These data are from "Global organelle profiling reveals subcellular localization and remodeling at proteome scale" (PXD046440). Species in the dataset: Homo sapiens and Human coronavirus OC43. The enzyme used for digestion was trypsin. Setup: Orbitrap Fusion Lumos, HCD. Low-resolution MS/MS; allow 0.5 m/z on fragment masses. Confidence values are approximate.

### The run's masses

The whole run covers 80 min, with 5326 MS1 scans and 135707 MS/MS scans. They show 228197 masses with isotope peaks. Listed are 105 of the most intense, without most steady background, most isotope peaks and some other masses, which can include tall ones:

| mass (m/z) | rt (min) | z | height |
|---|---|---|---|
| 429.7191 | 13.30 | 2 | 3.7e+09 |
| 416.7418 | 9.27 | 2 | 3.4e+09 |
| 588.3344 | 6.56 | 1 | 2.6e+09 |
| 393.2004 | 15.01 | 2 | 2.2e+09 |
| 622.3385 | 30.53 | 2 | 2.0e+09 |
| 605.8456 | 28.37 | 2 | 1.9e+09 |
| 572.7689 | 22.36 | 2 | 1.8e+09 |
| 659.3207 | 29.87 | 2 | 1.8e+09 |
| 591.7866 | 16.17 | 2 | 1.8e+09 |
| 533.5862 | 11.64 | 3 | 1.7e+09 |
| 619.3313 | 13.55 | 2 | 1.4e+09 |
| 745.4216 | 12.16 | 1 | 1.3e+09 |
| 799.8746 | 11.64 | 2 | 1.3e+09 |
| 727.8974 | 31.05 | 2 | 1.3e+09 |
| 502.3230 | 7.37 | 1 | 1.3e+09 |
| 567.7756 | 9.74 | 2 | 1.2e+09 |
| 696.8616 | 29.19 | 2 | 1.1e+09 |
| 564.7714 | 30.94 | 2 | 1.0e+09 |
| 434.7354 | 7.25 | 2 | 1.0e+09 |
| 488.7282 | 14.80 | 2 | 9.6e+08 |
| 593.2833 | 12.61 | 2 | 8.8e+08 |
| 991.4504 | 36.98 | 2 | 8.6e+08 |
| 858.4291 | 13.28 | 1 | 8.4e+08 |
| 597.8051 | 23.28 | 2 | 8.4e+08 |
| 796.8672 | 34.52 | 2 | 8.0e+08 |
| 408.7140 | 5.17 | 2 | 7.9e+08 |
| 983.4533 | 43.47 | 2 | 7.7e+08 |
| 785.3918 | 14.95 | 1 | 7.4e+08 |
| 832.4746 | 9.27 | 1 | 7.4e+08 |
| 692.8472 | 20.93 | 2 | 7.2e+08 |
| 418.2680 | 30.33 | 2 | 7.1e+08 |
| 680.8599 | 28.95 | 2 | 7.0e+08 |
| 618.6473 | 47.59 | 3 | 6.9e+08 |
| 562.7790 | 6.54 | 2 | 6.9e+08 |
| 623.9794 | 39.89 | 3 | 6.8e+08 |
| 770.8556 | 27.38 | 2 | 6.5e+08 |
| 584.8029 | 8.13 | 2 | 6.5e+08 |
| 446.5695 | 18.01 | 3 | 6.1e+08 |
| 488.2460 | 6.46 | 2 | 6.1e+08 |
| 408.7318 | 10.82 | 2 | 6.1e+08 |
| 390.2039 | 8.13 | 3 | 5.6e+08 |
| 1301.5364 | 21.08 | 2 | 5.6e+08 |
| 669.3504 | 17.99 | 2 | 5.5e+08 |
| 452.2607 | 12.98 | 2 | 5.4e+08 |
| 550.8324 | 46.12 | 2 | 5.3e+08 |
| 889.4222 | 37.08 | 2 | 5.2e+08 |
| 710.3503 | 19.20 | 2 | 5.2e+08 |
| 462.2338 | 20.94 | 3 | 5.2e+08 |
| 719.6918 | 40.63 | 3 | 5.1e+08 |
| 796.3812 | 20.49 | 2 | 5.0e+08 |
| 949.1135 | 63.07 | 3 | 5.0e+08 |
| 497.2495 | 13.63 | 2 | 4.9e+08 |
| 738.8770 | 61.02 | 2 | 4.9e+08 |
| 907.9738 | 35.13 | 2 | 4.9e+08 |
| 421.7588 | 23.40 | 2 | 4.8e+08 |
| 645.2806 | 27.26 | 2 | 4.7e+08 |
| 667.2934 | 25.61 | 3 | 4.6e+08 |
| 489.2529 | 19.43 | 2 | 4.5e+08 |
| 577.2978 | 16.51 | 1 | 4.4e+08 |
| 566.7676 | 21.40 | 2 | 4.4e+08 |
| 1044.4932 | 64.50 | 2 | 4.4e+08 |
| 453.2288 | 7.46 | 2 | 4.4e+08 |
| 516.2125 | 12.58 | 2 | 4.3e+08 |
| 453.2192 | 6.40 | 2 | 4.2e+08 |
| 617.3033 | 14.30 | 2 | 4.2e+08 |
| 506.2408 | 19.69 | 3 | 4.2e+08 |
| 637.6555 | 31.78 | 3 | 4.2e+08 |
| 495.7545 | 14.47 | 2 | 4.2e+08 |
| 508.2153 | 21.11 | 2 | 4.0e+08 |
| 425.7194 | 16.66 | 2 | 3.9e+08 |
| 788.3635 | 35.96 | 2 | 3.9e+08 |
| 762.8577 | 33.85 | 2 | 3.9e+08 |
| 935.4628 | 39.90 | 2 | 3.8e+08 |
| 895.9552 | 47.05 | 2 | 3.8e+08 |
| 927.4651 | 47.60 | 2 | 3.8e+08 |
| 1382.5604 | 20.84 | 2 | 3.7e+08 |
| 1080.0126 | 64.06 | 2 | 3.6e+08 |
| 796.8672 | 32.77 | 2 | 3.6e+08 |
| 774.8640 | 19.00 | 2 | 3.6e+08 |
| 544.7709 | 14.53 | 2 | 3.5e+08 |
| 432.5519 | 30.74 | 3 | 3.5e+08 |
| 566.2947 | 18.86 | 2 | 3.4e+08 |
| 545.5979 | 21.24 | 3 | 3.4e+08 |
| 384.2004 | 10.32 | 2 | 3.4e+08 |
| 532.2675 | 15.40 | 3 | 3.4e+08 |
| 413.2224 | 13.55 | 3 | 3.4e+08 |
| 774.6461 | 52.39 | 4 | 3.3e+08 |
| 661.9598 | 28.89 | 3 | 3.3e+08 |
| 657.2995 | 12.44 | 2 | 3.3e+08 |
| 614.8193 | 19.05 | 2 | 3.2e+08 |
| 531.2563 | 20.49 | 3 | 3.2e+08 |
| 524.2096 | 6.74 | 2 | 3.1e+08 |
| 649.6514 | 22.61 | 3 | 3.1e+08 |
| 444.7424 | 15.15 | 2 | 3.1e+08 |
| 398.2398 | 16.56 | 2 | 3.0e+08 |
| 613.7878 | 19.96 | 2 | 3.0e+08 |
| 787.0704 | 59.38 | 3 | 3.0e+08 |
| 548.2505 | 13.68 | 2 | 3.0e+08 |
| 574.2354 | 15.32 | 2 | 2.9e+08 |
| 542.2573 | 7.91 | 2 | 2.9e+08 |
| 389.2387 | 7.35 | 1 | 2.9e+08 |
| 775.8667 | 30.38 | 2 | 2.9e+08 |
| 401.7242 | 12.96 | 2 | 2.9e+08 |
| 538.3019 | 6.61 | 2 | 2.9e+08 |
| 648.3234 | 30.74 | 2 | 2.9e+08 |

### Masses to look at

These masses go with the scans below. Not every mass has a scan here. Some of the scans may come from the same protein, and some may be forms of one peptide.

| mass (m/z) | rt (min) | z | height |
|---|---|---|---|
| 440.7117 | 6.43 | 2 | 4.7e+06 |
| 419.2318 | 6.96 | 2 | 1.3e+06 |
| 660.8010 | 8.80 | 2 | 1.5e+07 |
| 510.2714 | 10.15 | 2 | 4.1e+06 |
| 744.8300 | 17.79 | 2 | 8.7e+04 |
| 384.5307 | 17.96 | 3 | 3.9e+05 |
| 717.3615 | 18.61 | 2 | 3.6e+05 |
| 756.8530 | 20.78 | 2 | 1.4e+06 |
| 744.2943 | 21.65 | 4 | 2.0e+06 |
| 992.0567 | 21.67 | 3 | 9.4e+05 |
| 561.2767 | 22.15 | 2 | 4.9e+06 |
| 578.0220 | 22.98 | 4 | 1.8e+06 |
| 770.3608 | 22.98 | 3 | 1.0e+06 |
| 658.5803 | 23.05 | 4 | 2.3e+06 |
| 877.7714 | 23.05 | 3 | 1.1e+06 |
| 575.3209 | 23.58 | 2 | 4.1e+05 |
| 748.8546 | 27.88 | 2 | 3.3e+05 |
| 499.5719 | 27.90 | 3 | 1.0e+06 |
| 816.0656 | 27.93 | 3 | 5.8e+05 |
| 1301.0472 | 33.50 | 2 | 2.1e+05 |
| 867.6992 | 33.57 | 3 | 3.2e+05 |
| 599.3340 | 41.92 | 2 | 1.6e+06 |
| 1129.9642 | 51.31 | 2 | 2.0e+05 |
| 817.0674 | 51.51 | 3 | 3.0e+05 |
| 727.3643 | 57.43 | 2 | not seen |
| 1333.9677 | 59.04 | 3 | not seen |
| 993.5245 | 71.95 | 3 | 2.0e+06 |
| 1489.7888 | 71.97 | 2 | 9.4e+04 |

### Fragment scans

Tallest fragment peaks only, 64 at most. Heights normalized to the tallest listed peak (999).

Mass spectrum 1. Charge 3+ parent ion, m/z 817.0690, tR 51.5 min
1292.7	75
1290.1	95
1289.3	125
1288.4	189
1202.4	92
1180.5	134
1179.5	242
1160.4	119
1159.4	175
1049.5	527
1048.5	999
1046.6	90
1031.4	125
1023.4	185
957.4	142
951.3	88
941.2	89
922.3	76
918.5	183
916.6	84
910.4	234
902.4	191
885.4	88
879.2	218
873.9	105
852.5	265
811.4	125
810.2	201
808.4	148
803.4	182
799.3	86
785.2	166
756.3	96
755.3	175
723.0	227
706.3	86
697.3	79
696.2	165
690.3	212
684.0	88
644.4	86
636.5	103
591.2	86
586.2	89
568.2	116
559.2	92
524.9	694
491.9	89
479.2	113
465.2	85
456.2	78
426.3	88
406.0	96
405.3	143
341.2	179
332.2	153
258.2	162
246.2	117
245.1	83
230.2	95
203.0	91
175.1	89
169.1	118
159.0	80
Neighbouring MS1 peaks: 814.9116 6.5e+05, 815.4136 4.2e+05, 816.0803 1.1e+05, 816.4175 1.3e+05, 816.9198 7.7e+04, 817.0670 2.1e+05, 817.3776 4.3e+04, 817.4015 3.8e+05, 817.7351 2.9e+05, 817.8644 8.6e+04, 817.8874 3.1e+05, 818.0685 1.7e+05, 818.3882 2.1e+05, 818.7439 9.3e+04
Ion assignments: [(1048.5, "y9"), (524.9, "y9^2"), (1049.5, "y9 M+1"), (852.5, "y7"), (810.2, "b6"), (1288.4, "b10"), (1023.4, "y17^2"), (341.2, "y3-H2O"), (1159.4, "b9"), (696.2, "b5"), (258.2, "b2"), (405.3, "b3"), (957.4, "b7"), (1289.3, "b10 M+1"), (811.4, "b6 M+1"), (1160.4, "b9 M+1"), (246.2, "y2"), (568.2, "b4"), (586.2, "y5"), (951.3, "y8"), (799.3, "b13^2"), (706.3, "y6-NH3"), (697.3, "b5 M+1")]
Peptide call: PC[Carbamidomethyl]FYQNFSDEIPVEHQVLVK - secure
From: Secretory carrier-associated membrane protein 4 (SCAMP4, Q969E2)

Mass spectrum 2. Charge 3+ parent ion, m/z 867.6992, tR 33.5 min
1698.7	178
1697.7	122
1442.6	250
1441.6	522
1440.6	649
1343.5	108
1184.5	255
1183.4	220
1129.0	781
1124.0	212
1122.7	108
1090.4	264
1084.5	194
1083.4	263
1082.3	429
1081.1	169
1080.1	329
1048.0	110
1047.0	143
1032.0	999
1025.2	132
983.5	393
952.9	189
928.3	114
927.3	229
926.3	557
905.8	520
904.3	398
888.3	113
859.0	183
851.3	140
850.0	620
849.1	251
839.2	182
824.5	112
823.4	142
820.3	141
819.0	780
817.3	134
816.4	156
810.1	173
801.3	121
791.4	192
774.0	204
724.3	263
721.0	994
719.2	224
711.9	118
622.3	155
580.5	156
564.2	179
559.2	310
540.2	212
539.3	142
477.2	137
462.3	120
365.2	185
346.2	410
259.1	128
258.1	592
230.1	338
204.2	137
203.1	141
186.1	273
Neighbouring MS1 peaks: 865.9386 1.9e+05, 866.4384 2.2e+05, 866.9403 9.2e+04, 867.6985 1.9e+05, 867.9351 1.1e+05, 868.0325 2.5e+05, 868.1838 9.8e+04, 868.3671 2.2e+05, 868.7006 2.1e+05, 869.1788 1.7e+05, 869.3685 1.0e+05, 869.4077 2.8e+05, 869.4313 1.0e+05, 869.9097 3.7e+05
Ion assignments: [(721.0, "y14^2"), (1129.0, "y22^2"), (1440.6, "y14"), (926.3, "y9"), (1441.6, "y14 M+1"), (905.8, "y17^2"), (1082.3, "y11"), (346.2, "b3"), (904.3, "b9"), (1080.1, "y21^2"), (186.1, "b2"), (724.3, "y7"), (1083.4, "y11 M+1"), (849.1, "y16^2"), (927.3, "y9 M+1"), (1183.4, "y12"), (540.2, "b5"), (791.4, "b8"), (839.2, "y8"), (564.2, "y6"), (477.2, "y5"), (1697.7, "y16"), (711.9, "y14-H2O^2"), (1343.5, "y13")]
Peptide call: GQC[Carbamidomethyl]PPPPGLPC[Carbamidomethyl]PC[Carbamidomethyl]TGVSDC[Carbamidomethyl]SGGTDK - secure
From: CD320 antigen (CD320, Q9NPF0)

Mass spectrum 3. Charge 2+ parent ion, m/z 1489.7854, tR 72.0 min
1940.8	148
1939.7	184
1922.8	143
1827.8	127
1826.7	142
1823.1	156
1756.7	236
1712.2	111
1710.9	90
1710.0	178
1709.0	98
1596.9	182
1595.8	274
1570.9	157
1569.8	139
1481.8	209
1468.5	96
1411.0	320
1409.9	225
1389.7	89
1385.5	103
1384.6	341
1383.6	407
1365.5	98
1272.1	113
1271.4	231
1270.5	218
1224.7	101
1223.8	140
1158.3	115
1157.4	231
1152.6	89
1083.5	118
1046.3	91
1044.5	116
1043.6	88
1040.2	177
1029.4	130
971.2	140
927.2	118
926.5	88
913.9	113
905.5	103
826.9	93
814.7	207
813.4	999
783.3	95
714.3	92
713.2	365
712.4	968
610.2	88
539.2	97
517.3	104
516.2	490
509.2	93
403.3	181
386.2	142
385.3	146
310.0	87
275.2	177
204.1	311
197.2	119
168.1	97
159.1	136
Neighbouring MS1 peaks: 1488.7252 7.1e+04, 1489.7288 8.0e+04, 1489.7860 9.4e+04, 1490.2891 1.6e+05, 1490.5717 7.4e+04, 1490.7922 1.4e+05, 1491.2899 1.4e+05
Ion assignments: [(813.4, "y8"), (712.4, "y7"), (516.2, "y5"), (1383.6, "b12"), (713.2, "y7 M+1"), (1384.6, "b12 M+1"), (204.1, "y2"), (1595.8, "y15"), (1157.4, "b10"), (1409.9, "y14"), (1270.5, "b11"), (1939.7, "b17"), (1596.9, "y15 M+1"), (403.3, "y4"), (275.2, "y3"), (1940.8, "b17 M+1"), (385.3, "y4-H2O"), (1922.8, "b17-NH3"), (1826.7, "b16"), (1223.8, "y12"), (159.1, "W immonium"), (1029.4, "b9"), (1827.8, "b16 M+1"), (1083.5, "b19^2"), (1158.3, "b10 M+1"), (913.9, "b16^2"), (517.3, "y5 M+1"), (1224.7, "y12 M+1"), (1365.5, "b12-H2O"), (1709.0, "y16"), (1152.6, "y11"), (926.5, "y9")]
Peptide call: DSSTWTVDHQLLWGEALLITPVLQAGK - secure
From: Lysosomal alpha-glucosidase (GAA, P10253)

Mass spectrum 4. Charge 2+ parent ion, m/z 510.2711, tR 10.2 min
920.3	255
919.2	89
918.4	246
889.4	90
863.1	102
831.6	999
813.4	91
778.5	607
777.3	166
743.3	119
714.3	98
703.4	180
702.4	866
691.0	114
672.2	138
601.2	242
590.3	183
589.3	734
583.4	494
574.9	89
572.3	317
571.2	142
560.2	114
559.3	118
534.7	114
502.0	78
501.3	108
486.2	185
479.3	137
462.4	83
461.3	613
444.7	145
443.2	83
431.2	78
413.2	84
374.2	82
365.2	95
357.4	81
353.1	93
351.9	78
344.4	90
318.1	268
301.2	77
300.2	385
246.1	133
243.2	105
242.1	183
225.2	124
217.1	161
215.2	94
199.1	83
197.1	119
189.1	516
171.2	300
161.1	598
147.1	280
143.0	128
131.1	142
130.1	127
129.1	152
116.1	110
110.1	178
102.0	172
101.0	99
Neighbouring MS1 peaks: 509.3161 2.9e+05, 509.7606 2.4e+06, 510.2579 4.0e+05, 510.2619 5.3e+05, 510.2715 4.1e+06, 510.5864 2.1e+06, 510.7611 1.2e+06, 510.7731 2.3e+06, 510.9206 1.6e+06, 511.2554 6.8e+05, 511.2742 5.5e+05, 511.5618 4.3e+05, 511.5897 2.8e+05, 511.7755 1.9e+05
Ion assignments: [(831.6, "y8"), (702.4, "y7"), (461.3, "y4"), (161.1, "a2"), (189.1, "b2"), (300.2, "b3-H2O"), (171.2, "b2-H2O"), (147.1, "y1"), (318.1, "b3"), (918.4, "y9"), (703.4, "y7 M+1"), (129.1, "y1-H2O"), (559.3, "b6"), (501.3, "p-H2O^2"), (919.2, "y9 M+1"), (462.4, "y4 M+1"), (351.9, "y7^2")]
Peptide call: TSEAAVKEGK - secure
From: Transcription factor AP-2-delta (TFAP2D, Q7Z6R9)

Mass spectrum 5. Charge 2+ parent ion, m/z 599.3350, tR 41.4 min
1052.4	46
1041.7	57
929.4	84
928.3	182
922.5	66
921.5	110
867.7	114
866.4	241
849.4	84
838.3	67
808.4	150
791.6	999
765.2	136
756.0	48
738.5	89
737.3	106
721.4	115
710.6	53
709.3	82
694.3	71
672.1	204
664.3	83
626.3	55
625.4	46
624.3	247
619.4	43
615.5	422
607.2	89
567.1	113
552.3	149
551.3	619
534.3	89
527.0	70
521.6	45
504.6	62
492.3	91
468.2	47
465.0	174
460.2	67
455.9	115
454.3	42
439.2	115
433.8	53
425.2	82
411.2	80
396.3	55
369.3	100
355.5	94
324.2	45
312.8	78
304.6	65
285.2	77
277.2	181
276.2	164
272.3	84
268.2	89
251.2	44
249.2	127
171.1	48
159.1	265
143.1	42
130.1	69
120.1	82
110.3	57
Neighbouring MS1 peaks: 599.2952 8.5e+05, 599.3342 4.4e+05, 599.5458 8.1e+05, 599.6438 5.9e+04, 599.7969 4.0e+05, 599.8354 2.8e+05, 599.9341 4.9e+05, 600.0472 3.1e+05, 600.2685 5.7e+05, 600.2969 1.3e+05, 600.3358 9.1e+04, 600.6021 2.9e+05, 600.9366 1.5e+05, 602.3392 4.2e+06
Ion assignments: none made
Peptide call: unassigned

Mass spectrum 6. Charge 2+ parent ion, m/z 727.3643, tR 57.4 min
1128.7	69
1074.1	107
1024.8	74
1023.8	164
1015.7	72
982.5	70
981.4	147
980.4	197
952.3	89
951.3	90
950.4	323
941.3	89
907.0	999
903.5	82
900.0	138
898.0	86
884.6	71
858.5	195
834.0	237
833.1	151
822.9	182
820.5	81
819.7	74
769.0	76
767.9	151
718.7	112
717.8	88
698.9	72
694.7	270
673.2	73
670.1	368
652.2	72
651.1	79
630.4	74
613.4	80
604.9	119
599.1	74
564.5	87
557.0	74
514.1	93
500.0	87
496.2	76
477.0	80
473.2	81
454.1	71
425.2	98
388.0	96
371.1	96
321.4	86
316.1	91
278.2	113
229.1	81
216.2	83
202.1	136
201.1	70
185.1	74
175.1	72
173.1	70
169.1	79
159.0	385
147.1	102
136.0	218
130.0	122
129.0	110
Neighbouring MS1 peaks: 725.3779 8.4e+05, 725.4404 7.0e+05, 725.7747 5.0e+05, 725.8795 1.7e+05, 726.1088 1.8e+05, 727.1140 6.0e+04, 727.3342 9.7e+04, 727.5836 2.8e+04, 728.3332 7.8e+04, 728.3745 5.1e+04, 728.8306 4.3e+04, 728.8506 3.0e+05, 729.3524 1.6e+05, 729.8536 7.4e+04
Ion assignments: none made
Peptide call: no peptide assigned

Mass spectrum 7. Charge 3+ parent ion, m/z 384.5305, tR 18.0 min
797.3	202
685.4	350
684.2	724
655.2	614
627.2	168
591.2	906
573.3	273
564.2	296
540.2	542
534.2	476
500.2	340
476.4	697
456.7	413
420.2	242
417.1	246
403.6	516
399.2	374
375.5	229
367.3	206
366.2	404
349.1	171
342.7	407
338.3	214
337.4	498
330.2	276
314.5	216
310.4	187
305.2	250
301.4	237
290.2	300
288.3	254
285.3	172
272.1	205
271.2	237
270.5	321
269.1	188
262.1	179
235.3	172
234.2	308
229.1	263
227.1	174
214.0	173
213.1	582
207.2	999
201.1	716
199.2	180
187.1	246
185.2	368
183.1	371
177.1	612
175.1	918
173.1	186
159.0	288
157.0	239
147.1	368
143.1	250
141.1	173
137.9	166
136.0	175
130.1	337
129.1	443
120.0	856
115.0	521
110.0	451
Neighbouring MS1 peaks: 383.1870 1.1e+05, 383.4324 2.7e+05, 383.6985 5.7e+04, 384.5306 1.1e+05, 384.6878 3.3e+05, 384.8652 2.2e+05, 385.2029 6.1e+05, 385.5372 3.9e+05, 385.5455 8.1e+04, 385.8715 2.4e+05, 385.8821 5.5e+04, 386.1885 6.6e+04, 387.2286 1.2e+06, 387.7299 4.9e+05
Ion assignments: [(175.1, "y1"), (684.2, "y6"), (540.2, "y4"), (115.0, "a2"), (337.4, "y9^3"), (110.0, "H immonium"), (456.7, "y8^2"), (342.7, "y6^2"), (399.2, "y7^2"), (685.4, "y6 M+1"), (290.2, "y2"), (229.1, "y6^3"), (143.1, "b2"), (305.2, "y8^3 or y5-H2O^2"), (157.0, "y1-H2O"), (375.5, "b8^2"), (314.5, "y5^2"), (797.3, "y7"), (627.2, "y5")]
Peptide call: AAPDLGSHLDR - secure
From: Protein Shroom3 (SHROOM3, Q8TF72)

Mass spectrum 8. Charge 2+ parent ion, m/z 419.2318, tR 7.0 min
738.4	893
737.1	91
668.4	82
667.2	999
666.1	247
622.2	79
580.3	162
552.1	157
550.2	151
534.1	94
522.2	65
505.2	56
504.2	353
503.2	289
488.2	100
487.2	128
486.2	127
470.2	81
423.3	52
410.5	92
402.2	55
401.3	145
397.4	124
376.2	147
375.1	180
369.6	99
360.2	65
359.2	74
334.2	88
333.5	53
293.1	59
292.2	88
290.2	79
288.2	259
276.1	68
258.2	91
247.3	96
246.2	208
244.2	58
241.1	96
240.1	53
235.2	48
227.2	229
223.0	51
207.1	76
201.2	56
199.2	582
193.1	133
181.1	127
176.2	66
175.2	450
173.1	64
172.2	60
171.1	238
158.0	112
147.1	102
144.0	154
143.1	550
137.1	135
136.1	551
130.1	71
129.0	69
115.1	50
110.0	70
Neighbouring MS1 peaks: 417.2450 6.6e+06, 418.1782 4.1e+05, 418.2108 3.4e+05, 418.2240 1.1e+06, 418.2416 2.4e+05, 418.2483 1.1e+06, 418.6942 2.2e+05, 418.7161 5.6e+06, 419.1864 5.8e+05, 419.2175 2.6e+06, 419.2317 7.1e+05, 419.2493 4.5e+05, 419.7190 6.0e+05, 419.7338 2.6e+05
Ion assignments: [(667.2, "y5"), (136.1, "Y immonium"), (143.1, "a2"), (175.2, "y1"), (504.2, "y4"), (171.1, "b2"), (376.2, "y3"), (487.2, "y4-NH3"), (486.2, "y4-H2O"), (158.0, "y1-NH3"), (334.2, "b3 or y5^2"), (668.4, "y5 M+1"), (359.2, "y3-NH3"), (505.2, "y4 M+1")]
Peptide call: IGYKNSR - probable
From: Arylamine N-acetyltransferase 2 (NAT2, P11245)

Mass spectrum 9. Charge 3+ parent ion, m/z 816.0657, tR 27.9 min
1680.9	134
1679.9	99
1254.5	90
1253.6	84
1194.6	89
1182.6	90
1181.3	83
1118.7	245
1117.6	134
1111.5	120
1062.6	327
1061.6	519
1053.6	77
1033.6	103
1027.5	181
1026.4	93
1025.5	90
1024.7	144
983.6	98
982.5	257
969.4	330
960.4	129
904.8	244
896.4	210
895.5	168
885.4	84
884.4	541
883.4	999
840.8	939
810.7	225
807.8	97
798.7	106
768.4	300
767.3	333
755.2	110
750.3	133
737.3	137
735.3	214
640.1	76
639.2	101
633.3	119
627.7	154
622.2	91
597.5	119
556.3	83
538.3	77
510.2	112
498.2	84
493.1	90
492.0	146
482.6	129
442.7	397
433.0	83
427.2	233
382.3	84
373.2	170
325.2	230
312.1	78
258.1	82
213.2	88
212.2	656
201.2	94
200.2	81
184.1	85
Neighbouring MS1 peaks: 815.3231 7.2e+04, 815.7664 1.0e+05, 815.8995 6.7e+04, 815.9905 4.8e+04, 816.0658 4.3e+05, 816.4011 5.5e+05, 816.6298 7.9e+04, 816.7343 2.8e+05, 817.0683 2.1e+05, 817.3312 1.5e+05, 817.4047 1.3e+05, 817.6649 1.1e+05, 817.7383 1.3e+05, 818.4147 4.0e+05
Ion assignments: [(883.4, "y7"), (840.8, "y15^2"), (212.2, "b2"), (884.4, "y7 M+1"), (1061.6, "y19^2"), (442.7, "y7^2"), (767.3, "b7"), (969.4, "y17^2"), (982.5, "y8"), (904.8, "y16^2"), (325.2, "b3"), (373.2, "y3"), (627.7, "y11^2"), (492.0, "y8^2"), (750.3, "b7-NH3"), (1111.5, "y9"), (510.2, "b5"), (639.2, "b6"), (1679.9, "y15"), (983.6, "y8 M+1"), (622.2, "b6-NH3"), (1182.6, "y10"), (184.1, "a2"), (1253.6, "y11"), (556.3, "y9^2"), (258.1, "y2-H2O")]
Peptide call: PNIGQEQPVDDAAEVPQREPEK - secure
From: Protein OS-9 (OS9, Q13438)

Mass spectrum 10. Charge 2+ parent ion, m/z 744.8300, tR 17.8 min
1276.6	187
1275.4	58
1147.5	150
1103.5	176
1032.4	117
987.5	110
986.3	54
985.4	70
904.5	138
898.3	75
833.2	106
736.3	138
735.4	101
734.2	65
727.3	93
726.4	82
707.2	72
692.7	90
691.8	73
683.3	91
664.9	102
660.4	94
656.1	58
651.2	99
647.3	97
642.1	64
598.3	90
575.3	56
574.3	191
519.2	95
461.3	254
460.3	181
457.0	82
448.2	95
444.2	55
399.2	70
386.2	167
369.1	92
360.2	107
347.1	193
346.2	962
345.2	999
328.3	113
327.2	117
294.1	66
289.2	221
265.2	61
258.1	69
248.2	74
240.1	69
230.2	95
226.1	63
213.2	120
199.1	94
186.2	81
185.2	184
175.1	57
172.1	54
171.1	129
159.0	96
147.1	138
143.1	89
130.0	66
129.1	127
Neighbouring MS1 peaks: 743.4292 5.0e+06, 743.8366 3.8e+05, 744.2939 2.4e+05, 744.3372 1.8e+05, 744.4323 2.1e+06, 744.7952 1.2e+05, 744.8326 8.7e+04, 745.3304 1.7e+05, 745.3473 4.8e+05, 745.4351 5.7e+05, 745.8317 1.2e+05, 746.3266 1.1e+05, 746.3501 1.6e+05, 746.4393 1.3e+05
Ion assignments: [(1103.5, "y10"), (386.2, "b3"), (147.1, "y1"), (904.5, "y8"), (129.1, "y1-H2O"), (1032.4, "y9"), (664.9, "y12^2"), (647.3, "y6"), (159.0, "W immonium"), (230.2, "a2"), (519.2, "y5"), (448.2, "y4"), (369.1, "b3-NH3"), (457.0, "b4"), (258.1, "b2"), (240.1, "b2-H2O")]
Peptide call: C[Carbamidomethyl]PQAQAWQAGEDK - secure
From: Protein Shroom3 (SHROOM3, Q8TF72)

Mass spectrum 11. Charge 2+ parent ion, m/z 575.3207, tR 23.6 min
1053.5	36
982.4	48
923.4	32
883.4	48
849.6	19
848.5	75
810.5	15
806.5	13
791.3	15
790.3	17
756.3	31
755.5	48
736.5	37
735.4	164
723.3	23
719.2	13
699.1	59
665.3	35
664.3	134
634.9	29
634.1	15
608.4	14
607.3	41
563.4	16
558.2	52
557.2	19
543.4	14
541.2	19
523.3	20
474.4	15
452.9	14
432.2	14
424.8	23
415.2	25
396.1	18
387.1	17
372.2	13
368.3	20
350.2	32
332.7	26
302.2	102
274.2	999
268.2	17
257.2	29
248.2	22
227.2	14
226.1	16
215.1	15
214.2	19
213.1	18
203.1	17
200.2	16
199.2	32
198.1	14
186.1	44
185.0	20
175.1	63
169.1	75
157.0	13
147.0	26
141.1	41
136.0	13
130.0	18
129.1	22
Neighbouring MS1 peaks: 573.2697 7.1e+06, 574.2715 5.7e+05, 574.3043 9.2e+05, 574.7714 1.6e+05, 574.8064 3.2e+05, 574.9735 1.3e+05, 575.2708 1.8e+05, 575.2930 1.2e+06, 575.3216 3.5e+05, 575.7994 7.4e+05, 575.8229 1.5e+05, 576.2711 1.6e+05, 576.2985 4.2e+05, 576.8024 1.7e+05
Ion assignments: [(274.2, "y2"), (735.4, "y7"), (664.3, "y6"), (302.2, "b3"), (607.3, "y5"), (736.5, "y7 M+1"), (665.3, "y6 M+1"), (257.2, "y2-NH3"), (332.7, "y6^2"), (415.2, "b4"), (424.8, "y8^2"), (185.0, "b2-H2O"), (368.3, "y7^2"), (608.4, "y5 M+1")]
Peptide call: SDVLAGPVHVR - secure
From: Protein Shroom3 (SHROOM3, Q8TF72)

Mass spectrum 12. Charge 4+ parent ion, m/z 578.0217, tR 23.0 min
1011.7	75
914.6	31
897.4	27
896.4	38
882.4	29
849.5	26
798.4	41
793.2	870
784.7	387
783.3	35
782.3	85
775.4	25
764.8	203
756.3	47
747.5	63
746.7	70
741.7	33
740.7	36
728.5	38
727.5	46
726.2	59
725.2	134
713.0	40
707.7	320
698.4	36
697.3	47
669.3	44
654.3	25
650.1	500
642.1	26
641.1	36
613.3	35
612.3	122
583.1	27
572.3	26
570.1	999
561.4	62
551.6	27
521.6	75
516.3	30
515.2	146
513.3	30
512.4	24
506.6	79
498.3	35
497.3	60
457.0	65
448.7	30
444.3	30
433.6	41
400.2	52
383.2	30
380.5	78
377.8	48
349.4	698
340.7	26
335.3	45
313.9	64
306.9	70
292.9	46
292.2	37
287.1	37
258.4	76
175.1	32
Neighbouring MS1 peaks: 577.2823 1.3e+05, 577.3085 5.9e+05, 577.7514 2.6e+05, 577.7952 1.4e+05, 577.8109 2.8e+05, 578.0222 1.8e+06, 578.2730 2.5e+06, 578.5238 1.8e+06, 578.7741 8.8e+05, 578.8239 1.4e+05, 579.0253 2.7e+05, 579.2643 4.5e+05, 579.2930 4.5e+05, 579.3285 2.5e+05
Ion assignments: [(570.1, "y9^2"), (793.2, "y13^2"), (650.1, "y10^2"), (784.7, "y6"), (707.7, "y11^2"), (764.8, "y12^2"), (515.2, "b5"), (725.2, "b7"), (612.3, "b6"), (782.3, "b8"), (726.2, "b7 M+1"), (669.3, "y5"), (896.4, "b9"), (613.3, "b6 M+1"), (783.3, "b8 M+1"), (175.1, "y1"), (513.3, "y4"), (516.3, "b5 M+1"), (897.4, "b9 M+1"), (849.5, "y14^2")]
Peptide call: AGDRDPLGNDC[Carbamidomethyl]PEQDRLPQR - secure
From: UbiA prenyltransferase domain-containing protein 1 (UBIAD1, Q9Y5Z9)

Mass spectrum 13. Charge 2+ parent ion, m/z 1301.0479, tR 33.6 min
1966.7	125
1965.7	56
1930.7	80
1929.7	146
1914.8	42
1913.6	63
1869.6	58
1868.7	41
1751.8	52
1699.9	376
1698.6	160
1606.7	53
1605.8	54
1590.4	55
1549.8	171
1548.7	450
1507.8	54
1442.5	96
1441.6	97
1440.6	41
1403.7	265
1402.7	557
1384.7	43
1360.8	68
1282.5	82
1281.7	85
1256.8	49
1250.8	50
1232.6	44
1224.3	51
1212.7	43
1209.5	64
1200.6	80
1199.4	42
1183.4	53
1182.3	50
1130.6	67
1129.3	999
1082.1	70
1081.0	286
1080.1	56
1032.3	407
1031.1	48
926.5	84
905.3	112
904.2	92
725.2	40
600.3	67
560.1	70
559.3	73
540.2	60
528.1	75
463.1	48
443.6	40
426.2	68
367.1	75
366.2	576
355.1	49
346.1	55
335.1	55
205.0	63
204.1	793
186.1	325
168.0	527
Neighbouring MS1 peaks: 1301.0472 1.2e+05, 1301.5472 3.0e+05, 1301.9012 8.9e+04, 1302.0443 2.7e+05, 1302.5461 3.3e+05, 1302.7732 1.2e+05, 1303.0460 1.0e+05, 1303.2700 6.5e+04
The same neutral mass as scan 2, in a different charge state and at about the same time. Shared peaks include that scan's b2, b5, b9, y9, y12, y14 and y21^2.
Ion assignments: [(168.0, "b2-H2O"), (1548.7, "a15"), (186.1, "b2"), (904.2, "b9"), (926.5, "y9"), (426.2, "b4-NH3"), (540.2, "b5"), (1080.1, "y21^2"), (1183.4, "y12"), (1440.6, "y14")]
Peptide call: GQC[Carbamidomethyl]PPPPGLPC[Carbamidomethyl]PC[Carbamidomethyl]TGVSDC[Carbamidomethyl]SGGTDK - probable
From: CD320 antigen (CD320, Q9NPF0)

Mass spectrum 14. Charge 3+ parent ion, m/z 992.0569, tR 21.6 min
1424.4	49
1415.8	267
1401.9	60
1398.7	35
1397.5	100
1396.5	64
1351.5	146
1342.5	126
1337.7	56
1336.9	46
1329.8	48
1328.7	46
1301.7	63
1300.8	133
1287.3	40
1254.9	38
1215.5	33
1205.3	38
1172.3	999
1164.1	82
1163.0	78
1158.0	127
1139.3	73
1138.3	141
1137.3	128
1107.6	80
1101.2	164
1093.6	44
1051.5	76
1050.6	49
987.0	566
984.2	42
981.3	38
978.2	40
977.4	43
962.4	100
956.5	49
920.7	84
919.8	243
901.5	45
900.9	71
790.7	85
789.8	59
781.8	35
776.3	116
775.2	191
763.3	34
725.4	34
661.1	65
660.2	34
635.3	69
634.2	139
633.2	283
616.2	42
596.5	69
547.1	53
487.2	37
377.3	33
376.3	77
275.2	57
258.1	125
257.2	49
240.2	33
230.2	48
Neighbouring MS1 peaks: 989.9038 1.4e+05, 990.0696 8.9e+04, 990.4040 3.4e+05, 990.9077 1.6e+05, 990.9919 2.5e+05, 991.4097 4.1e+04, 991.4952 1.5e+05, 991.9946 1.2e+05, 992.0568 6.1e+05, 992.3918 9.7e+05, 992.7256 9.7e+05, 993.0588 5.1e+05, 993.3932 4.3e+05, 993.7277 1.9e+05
Ion assignments: [(633.2, "y5"), (919.8, "y15^2"), (775.2, "b6"), (634.2, "y5 M+1"), (1137.3, "b9"), (1158.0, "y19^2"), (258.1, "y2-NH3 or b2-H2O"), (776.3, "b6 M+1"), (376.3, "y3"), (596.5, "y9^2"), (1396.5, "b12"), (789.8, "y12^2"), (275.2, "y2"), (547.1, "b4"), (257.2, "y2-H2O"), (1050.6, "b17^2"), (616.2, "y5-NH3"), (660.2, "b5"), (763.3, "b13^2"), (725.4, "y11^2")]
Peptide call: C[Carbamidomethyl]DRDLDC[Carbamidomethyl]SDGSDEEEC[Carbamidomethyl]RIEPC[Carbamidomethyl]TQK - secure
From: CD320 antigen (CD320, Q9NPF0)

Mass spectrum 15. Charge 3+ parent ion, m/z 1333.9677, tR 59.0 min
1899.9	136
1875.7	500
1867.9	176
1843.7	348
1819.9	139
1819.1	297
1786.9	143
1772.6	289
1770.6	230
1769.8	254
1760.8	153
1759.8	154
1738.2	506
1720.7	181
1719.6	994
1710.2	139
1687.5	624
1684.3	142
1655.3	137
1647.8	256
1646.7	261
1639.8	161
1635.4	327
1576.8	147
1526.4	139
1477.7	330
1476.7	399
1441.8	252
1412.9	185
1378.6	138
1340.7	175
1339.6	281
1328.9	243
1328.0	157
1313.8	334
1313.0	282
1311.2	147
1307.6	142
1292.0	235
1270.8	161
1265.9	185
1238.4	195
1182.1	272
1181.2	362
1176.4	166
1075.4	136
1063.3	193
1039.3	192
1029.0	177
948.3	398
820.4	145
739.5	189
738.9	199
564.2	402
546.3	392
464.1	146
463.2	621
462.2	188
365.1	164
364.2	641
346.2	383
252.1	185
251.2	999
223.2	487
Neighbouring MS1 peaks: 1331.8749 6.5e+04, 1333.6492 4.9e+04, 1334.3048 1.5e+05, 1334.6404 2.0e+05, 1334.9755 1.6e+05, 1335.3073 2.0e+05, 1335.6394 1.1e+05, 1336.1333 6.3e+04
Ion assignments: [(251.2, "b2"), (364.2, "b3"), (463.2, "b4"), (1875.7, "y33^2"), (223.2, "a2"), (564.2, "b5"), (546.3, "b5-H2O"), (346.2, "b3-H2O"), (1819.1, "y32^2"), (1769.8, "b32^2 or y31^2"), (739.5, "y11^2"), (462.2, "y3"), (365.1, "b3 M+1"), (1328.0, "p-H2O^3"), (1576.8, "y12"), (464.1, "b4 M+1"), (820.4, "y6"), (1526.4, "b28^2")]
Peptide call: HLIVTPSGC[Carbamidomethyl]GEQNMIGM[Oxidation]TPTVIAVHYLDETEQWEK - favoured; HLIVTPSGC[Carbamidomethyl]GEQNM[Oxidation]IGMTPTVIAVHYLDETEQWEK - outside chance
From: Complement C3 (C3, P01024)

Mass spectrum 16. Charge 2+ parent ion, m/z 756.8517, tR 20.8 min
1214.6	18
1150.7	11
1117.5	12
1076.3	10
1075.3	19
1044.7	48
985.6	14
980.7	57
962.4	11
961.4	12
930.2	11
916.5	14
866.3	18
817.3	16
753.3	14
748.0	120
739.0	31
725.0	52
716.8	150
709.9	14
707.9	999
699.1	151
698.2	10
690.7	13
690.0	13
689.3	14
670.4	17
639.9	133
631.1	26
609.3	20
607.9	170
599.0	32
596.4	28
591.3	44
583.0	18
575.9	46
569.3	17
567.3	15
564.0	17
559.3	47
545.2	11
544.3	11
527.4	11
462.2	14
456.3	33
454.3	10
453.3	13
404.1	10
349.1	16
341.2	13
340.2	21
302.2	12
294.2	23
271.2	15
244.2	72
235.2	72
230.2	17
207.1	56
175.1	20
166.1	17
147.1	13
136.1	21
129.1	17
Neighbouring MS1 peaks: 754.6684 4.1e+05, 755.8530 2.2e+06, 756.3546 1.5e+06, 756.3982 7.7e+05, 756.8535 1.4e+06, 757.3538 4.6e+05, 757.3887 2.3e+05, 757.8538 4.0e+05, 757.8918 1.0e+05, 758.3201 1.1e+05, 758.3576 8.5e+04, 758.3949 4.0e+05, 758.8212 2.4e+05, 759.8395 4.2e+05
Ion assignments: [(639.9, "y10^2"), (748.0, "p-H2O^2"), (235.2, "b2"), (207.1, "a2"), (1044.7, "y8"), (591.3, "y9^2"), (294.2, "y2"), (136.1, "Y immonium")]
Peptide call: AYPHNLM[Oxidation]TFQM[Oxidation]K - secure
From: Translocating chain-associated membrane protein 1 (TRAM1, Q15629)

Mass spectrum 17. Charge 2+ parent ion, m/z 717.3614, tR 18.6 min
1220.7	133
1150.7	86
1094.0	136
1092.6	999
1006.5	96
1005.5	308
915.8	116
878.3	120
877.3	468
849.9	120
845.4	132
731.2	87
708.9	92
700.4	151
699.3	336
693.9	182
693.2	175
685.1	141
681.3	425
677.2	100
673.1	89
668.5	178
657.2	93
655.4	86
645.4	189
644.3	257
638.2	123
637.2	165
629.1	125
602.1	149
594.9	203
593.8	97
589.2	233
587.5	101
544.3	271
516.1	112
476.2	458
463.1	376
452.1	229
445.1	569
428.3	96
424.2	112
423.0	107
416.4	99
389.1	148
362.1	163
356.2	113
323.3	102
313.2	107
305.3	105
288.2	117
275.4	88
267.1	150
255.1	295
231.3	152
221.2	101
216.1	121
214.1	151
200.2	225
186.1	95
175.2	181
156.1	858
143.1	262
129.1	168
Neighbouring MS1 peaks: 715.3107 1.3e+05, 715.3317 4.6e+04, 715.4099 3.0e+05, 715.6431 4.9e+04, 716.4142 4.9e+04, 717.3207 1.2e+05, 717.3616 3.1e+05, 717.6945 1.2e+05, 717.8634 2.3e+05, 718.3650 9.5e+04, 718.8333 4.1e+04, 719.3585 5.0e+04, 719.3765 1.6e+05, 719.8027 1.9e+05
Ion assignments: [(1092.6, "y9"), (877.3, "y7"), (476.2, "y4"), (699.3, "b7-H2O"), (1005.5, "y8"), (143.1, "b2"), (589.2, "y5"), (175.2, "y1"), (700.4, "b7-H2O M+1"), (214.1, "b3"), (389.1, "y3"), (1220.7, "y10"), (845.4, "b8"), (878.3, "y7 M+1"), (288.2, "y2"), (1006.5, "y8 M+1"), (186.1, "a3")]
Peptide call: AAAQSQC[Carbamidomethyl]QISTLR - secure
From: Cilium assembly protein DZIP1L (DZIP1L, Q8IYY4)

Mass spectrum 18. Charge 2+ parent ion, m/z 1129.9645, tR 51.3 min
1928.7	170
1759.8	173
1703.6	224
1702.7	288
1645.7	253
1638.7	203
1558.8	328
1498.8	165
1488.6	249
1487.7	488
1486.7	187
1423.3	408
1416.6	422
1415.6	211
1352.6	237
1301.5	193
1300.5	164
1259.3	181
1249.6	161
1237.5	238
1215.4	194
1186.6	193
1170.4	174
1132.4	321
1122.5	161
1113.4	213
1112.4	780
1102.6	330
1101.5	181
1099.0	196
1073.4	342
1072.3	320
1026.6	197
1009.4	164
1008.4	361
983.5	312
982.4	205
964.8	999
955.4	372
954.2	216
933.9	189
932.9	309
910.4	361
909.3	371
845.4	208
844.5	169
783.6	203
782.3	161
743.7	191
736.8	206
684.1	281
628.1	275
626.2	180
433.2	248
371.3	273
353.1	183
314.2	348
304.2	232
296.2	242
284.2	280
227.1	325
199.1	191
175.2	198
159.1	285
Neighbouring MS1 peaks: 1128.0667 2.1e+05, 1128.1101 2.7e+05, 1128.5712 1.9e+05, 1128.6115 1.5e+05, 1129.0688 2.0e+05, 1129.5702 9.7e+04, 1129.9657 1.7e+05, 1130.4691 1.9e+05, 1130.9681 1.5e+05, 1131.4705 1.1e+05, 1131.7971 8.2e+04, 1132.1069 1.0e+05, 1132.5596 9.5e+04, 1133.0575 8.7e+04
Ion assignments: [(964.8, "y17^2"), (909.3, "y7"), (314.2, "b3-H2O"), (227.1, "b2-H2O"), (1072.3, "y8"), (684.1, "b7-H2O"), (433.2, "y3"), (304.2, "y2 or a3"), (1415.6, "y11"), (175.2, "y1"), (743.7, "y12^2"), (1486.7, "y12"), (844.5, "b9"), (1300.5, "y10")]
Peptide call: DESPEGSAADDLYSM[Oxidation]LEEER - probable
From: Large ribosomal subunit protein uL23m (MRPL23, Q16540)

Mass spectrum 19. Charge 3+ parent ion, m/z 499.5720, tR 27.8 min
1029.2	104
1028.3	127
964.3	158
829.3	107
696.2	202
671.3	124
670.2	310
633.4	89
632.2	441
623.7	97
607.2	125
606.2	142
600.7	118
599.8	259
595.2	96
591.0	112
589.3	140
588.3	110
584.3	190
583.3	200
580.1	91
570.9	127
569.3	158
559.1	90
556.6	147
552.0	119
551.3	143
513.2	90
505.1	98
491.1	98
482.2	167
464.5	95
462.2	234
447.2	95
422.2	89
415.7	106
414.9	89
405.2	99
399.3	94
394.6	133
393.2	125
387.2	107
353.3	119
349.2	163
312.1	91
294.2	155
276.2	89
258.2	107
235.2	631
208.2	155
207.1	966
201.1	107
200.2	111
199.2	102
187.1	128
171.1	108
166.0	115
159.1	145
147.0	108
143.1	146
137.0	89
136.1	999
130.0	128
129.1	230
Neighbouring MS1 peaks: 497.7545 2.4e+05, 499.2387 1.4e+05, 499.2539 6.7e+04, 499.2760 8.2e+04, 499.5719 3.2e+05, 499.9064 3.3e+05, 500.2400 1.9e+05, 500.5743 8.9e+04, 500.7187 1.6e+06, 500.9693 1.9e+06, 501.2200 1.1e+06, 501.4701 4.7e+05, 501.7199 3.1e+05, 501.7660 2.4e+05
Against scan 16, this peptide measures about 15.99 Da lighter. Recurring here: scan 16's y2. Shifted by that mass, divided by the ion's charge: scan 16's y8 to 1028.3, y10^2 to 632.2.
Ion assignments: [(136.1, "Y immonium"), (207.1, "a2"), (235.2, "b2 or b4^2"), (632.2, "y10^2"), (670.2, "y5"), (583.3, "b5 or y9^2"), (569.3, "y4"), (294.2, "y2"), (551.3, "y4-H2O"), (1028.3, "y8"), (671.3, "y5 M+1"), (147.0, "y1"), (1029.2, "y8 M+1"), (405.2, "y3-NH3 or b7-H2O^2"), (422.2, "y3")]
Peptide call: AYPHNLMTFQM[Oxidation]K - secure
From: Translocating chain-associated membrane protein 1 (TRAM1, Q15629)

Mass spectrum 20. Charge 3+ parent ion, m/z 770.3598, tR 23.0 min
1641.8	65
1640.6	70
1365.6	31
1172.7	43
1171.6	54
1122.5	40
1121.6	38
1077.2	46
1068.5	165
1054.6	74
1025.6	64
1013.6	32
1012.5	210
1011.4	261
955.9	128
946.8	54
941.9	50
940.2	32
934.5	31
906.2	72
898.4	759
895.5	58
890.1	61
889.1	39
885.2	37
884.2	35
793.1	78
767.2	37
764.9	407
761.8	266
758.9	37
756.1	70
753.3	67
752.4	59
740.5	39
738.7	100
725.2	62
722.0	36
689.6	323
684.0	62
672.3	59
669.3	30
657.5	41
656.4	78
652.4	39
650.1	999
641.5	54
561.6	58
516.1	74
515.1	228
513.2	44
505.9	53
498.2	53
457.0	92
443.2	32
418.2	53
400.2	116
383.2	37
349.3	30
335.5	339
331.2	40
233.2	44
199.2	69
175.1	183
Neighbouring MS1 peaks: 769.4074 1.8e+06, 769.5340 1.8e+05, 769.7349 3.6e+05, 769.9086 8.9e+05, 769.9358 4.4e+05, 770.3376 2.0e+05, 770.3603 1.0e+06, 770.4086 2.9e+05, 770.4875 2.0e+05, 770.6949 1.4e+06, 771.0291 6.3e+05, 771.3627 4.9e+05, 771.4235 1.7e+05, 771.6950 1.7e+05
The same neutral mass as scan 12, in a different charge state and at about the same time. The peaks in common include that scan's b5, b7, y1, y4, y5, y10^2 and y13^2.
Ion assignments: [(650.1, "y10^2"), (898.4, "y15^2"), (335.5, "y5^2"), (689.6, "y17^3"), (1011.4, "b10"), (515.1, "b5"), (1012.5, "b10 M+1"), (175.1, "y1"), (400.2, "y3 or b4"), (457.0, "y7^2"), (793.1, "y13^2"), (516.1, "b5 M+1"), (1640.6, "b15"), (1641.8, "b15 M+1"), (725.2, "b7"), (895.5, "y7-NH3"), (498.2, "b5-NH3"), (513.2, "y4"), (652.4, "y5-NH3"), (1121.6, "y9-NH3"), (669.3, "y5")]
Peptide call: AGDRDPLGNDC[Carbamidomethyl]PEQDRLPQR - probable
From: UbiA prenyltransferase domain-containing protein 1 (UBIAD1, Q9Y5Z9)

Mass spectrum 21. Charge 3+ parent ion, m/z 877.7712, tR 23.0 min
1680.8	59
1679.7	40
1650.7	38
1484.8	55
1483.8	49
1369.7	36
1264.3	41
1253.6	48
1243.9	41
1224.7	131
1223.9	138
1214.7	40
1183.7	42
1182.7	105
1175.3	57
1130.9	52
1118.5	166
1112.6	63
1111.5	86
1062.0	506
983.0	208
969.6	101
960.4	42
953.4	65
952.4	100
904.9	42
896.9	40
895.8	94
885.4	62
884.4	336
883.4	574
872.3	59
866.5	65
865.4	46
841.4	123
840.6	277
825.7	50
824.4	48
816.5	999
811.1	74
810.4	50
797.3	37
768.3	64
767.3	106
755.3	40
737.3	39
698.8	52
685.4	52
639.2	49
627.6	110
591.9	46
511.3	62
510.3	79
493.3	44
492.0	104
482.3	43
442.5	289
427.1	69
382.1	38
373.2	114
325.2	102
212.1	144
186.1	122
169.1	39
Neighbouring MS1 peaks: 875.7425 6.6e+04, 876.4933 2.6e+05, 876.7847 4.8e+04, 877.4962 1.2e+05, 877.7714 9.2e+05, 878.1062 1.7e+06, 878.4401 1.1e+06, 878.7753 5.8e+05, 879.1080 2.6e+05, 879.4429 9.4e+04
Compared with scan 9, this peptide measures about 185.12 Da heavier. Recurring here: scan 9's y7^2, y8^2, y9, y10, y11, y11^2, y15 and y15^2. Moved by the same mass: scan 9's b3 to 510.3 (b5 here), b6 to 824.4 (b8 here), b7 to 952.4 (b9 here).
Ion assignments: [(816.5, "b16-H2O^2 or y22^3"), (883.4, "y7"), (884.4, "y7 M+1"), (442.5, "y7^2"), (840.6, "y15^2"), (1118.5, "y20^2"), (1223.9, "y22^2"), (186.1, "b2"), (373.2, "y3"), (627.6, "y11^2"), (1182.7, "y10"), (492.0, "y8^2"), (952.4, "b9"), (895.8, "y16-NH3^2 or y16-H2O^2"), (1111.5, "y9"), (510.3, "b5"), (953.4, "b9 M+1"), (1112.6, "y9 M+1"), (1175.3, "y21^2"), (1484.8, "y13 M+1"), (1483.8, "y13"), (824.4, "b8"), (1253.6, "y11"), (865.4, "y7-H2O"), (591.9, "y10^2"), (493.3, "b5-NH3"), (482.3, "a5"), (1183.7, "y10 M+1"), (1214.7, "y22-H2O^2"), (1679.7, "y15"), (169.1, "b2-NH3")]
Peptide call: GKPNIGQEQPVDDAAEVPQREPEK - secure
From: Protein OS-9 (OS9, Q13438)

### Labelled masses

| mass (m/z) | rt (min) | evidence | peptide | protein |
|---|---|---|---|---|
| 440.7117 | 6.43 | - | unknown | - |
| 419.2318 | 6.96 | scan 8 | IGYKNSR | NAT2 |
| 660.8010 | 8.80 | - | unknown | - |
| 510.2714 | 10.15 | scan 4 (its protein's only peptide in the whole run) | TSEAAVKEGK | TFAP2D (rests on one peptide) |
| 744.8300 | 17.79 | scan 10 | C[Carbamidomethyl]PQAQAWQAGEDK | SHROOM3 |
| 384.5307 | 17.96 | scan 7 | AAPDLGSHLDR | SHROOM3 |
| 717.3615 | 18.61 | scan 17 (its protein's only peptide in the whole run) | AAAQSQC[Carbamidomethyl]QISTLR | DZIP1L (rests on one peptide) |
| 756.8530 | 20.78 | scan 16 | AYPHNLM[Oxidation]TFQM[Oxidation]K | TRAM1 |
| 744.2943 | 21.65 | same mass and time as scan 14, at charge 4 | C[Carbamidomethyl]DRDLDC[Carbamidomethyl]SDGSDEEEC[Carbamidomethyl]RIEPC[Carbamidomethyl]TQK | CD320 |
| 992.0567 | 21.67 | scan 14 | C[Carbamidomethyl]DRDLDC[Carbamidomethyl]SDGSDEEEC[Carbamidomethyl]RIEPC[Carbamidomethyl]TQK | CD320 |
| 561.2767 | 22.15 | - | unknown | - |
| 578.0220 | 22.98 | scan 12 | AGDRDPLGNDC[Carbamidomethyl]PEQDRLPQR | UBIAD1 |
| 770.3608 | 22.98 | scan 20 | AGDRDPLGNDC[Carbamidomethyl]PEQDRLPQR | UBIAD1 |
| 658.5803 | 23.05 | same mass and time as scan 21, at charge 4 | GKPNIGQEQPVDDAAEVPQREPEK | OS9 |
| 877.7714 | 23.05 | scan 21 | GKPNIGQEQPVDDAAEVPQREPEK | OS9 |
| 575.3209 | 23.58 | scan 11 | SDVLAGPVHVR | SHROOM3 |
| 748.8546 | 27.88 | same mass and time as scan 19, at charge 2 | AYPHNLMTFQM[Oxidation]K | TRAM1 |
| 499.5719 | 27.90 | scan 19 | AYPHNLMTFQM[Oxidation]K | TRAM1 |
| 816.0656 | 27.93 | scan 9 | PNIGQEQPVDDAAEVPQREPEK | OS9 |
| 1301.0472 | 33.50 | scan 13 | GQC[Carbamidomethyl]PPPPGLPC[Carbamidomethyl]PC[Carbamidomethyl]TGVSDC[Carbamidomethyl]SGGTDK | CD320 |
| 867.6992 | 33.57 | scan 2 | GQC[Carbamidomethyl]PPPPGLPC[Carbamidomethyl]PC[Carbamidomethyl]TGVSDC[Carbamidomethyl]SGGTDK | CD320 |
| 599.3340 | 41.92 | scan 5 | unknown | - |
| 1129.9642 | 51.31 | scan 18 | DESPEGSAADDLYSM[Oxidation]LEEER | MRPL23 |
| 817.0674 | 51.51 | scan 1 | PC[Carbamidomethyl]FYQNFSDEIPVEHQVLVK | SCAMP4 |
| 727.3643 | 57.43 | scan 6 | unknown | - |
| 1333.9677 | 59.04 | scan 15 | HLIVTPSGC[Carbamidomethyl]GEQNMIGM[Oxidation]TPTVIAVHYLDETEQWEK (site uncertain) | C3 |
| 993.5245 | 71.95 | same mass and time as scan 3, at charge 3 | DSSTWTVDHQLLWGEALLITPVLQAGK | GAA |
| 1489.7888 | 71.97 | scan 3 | DSSTWTVDHQLLWGEALLITPVLQAGK | GAA |

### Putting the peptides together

- Scans 2, 13 and 14: 2 peptides of CD320 antigen (CD320, Q9NPF0). These scans cover residues 74-122 of its 282 residues.
- Scans 7, 10 and 11: 3 peptides of Protein Shroom3 (SHROOM3, Q8TF72). These scans cover residues 605-617, 708-718 and 1229-1239 of its 1996 residues.
- Scans 9 and 21: 2 peptides of Protein OS-9 (OS9, Q13438). These scans cover residues 379-402 of its 667 residues.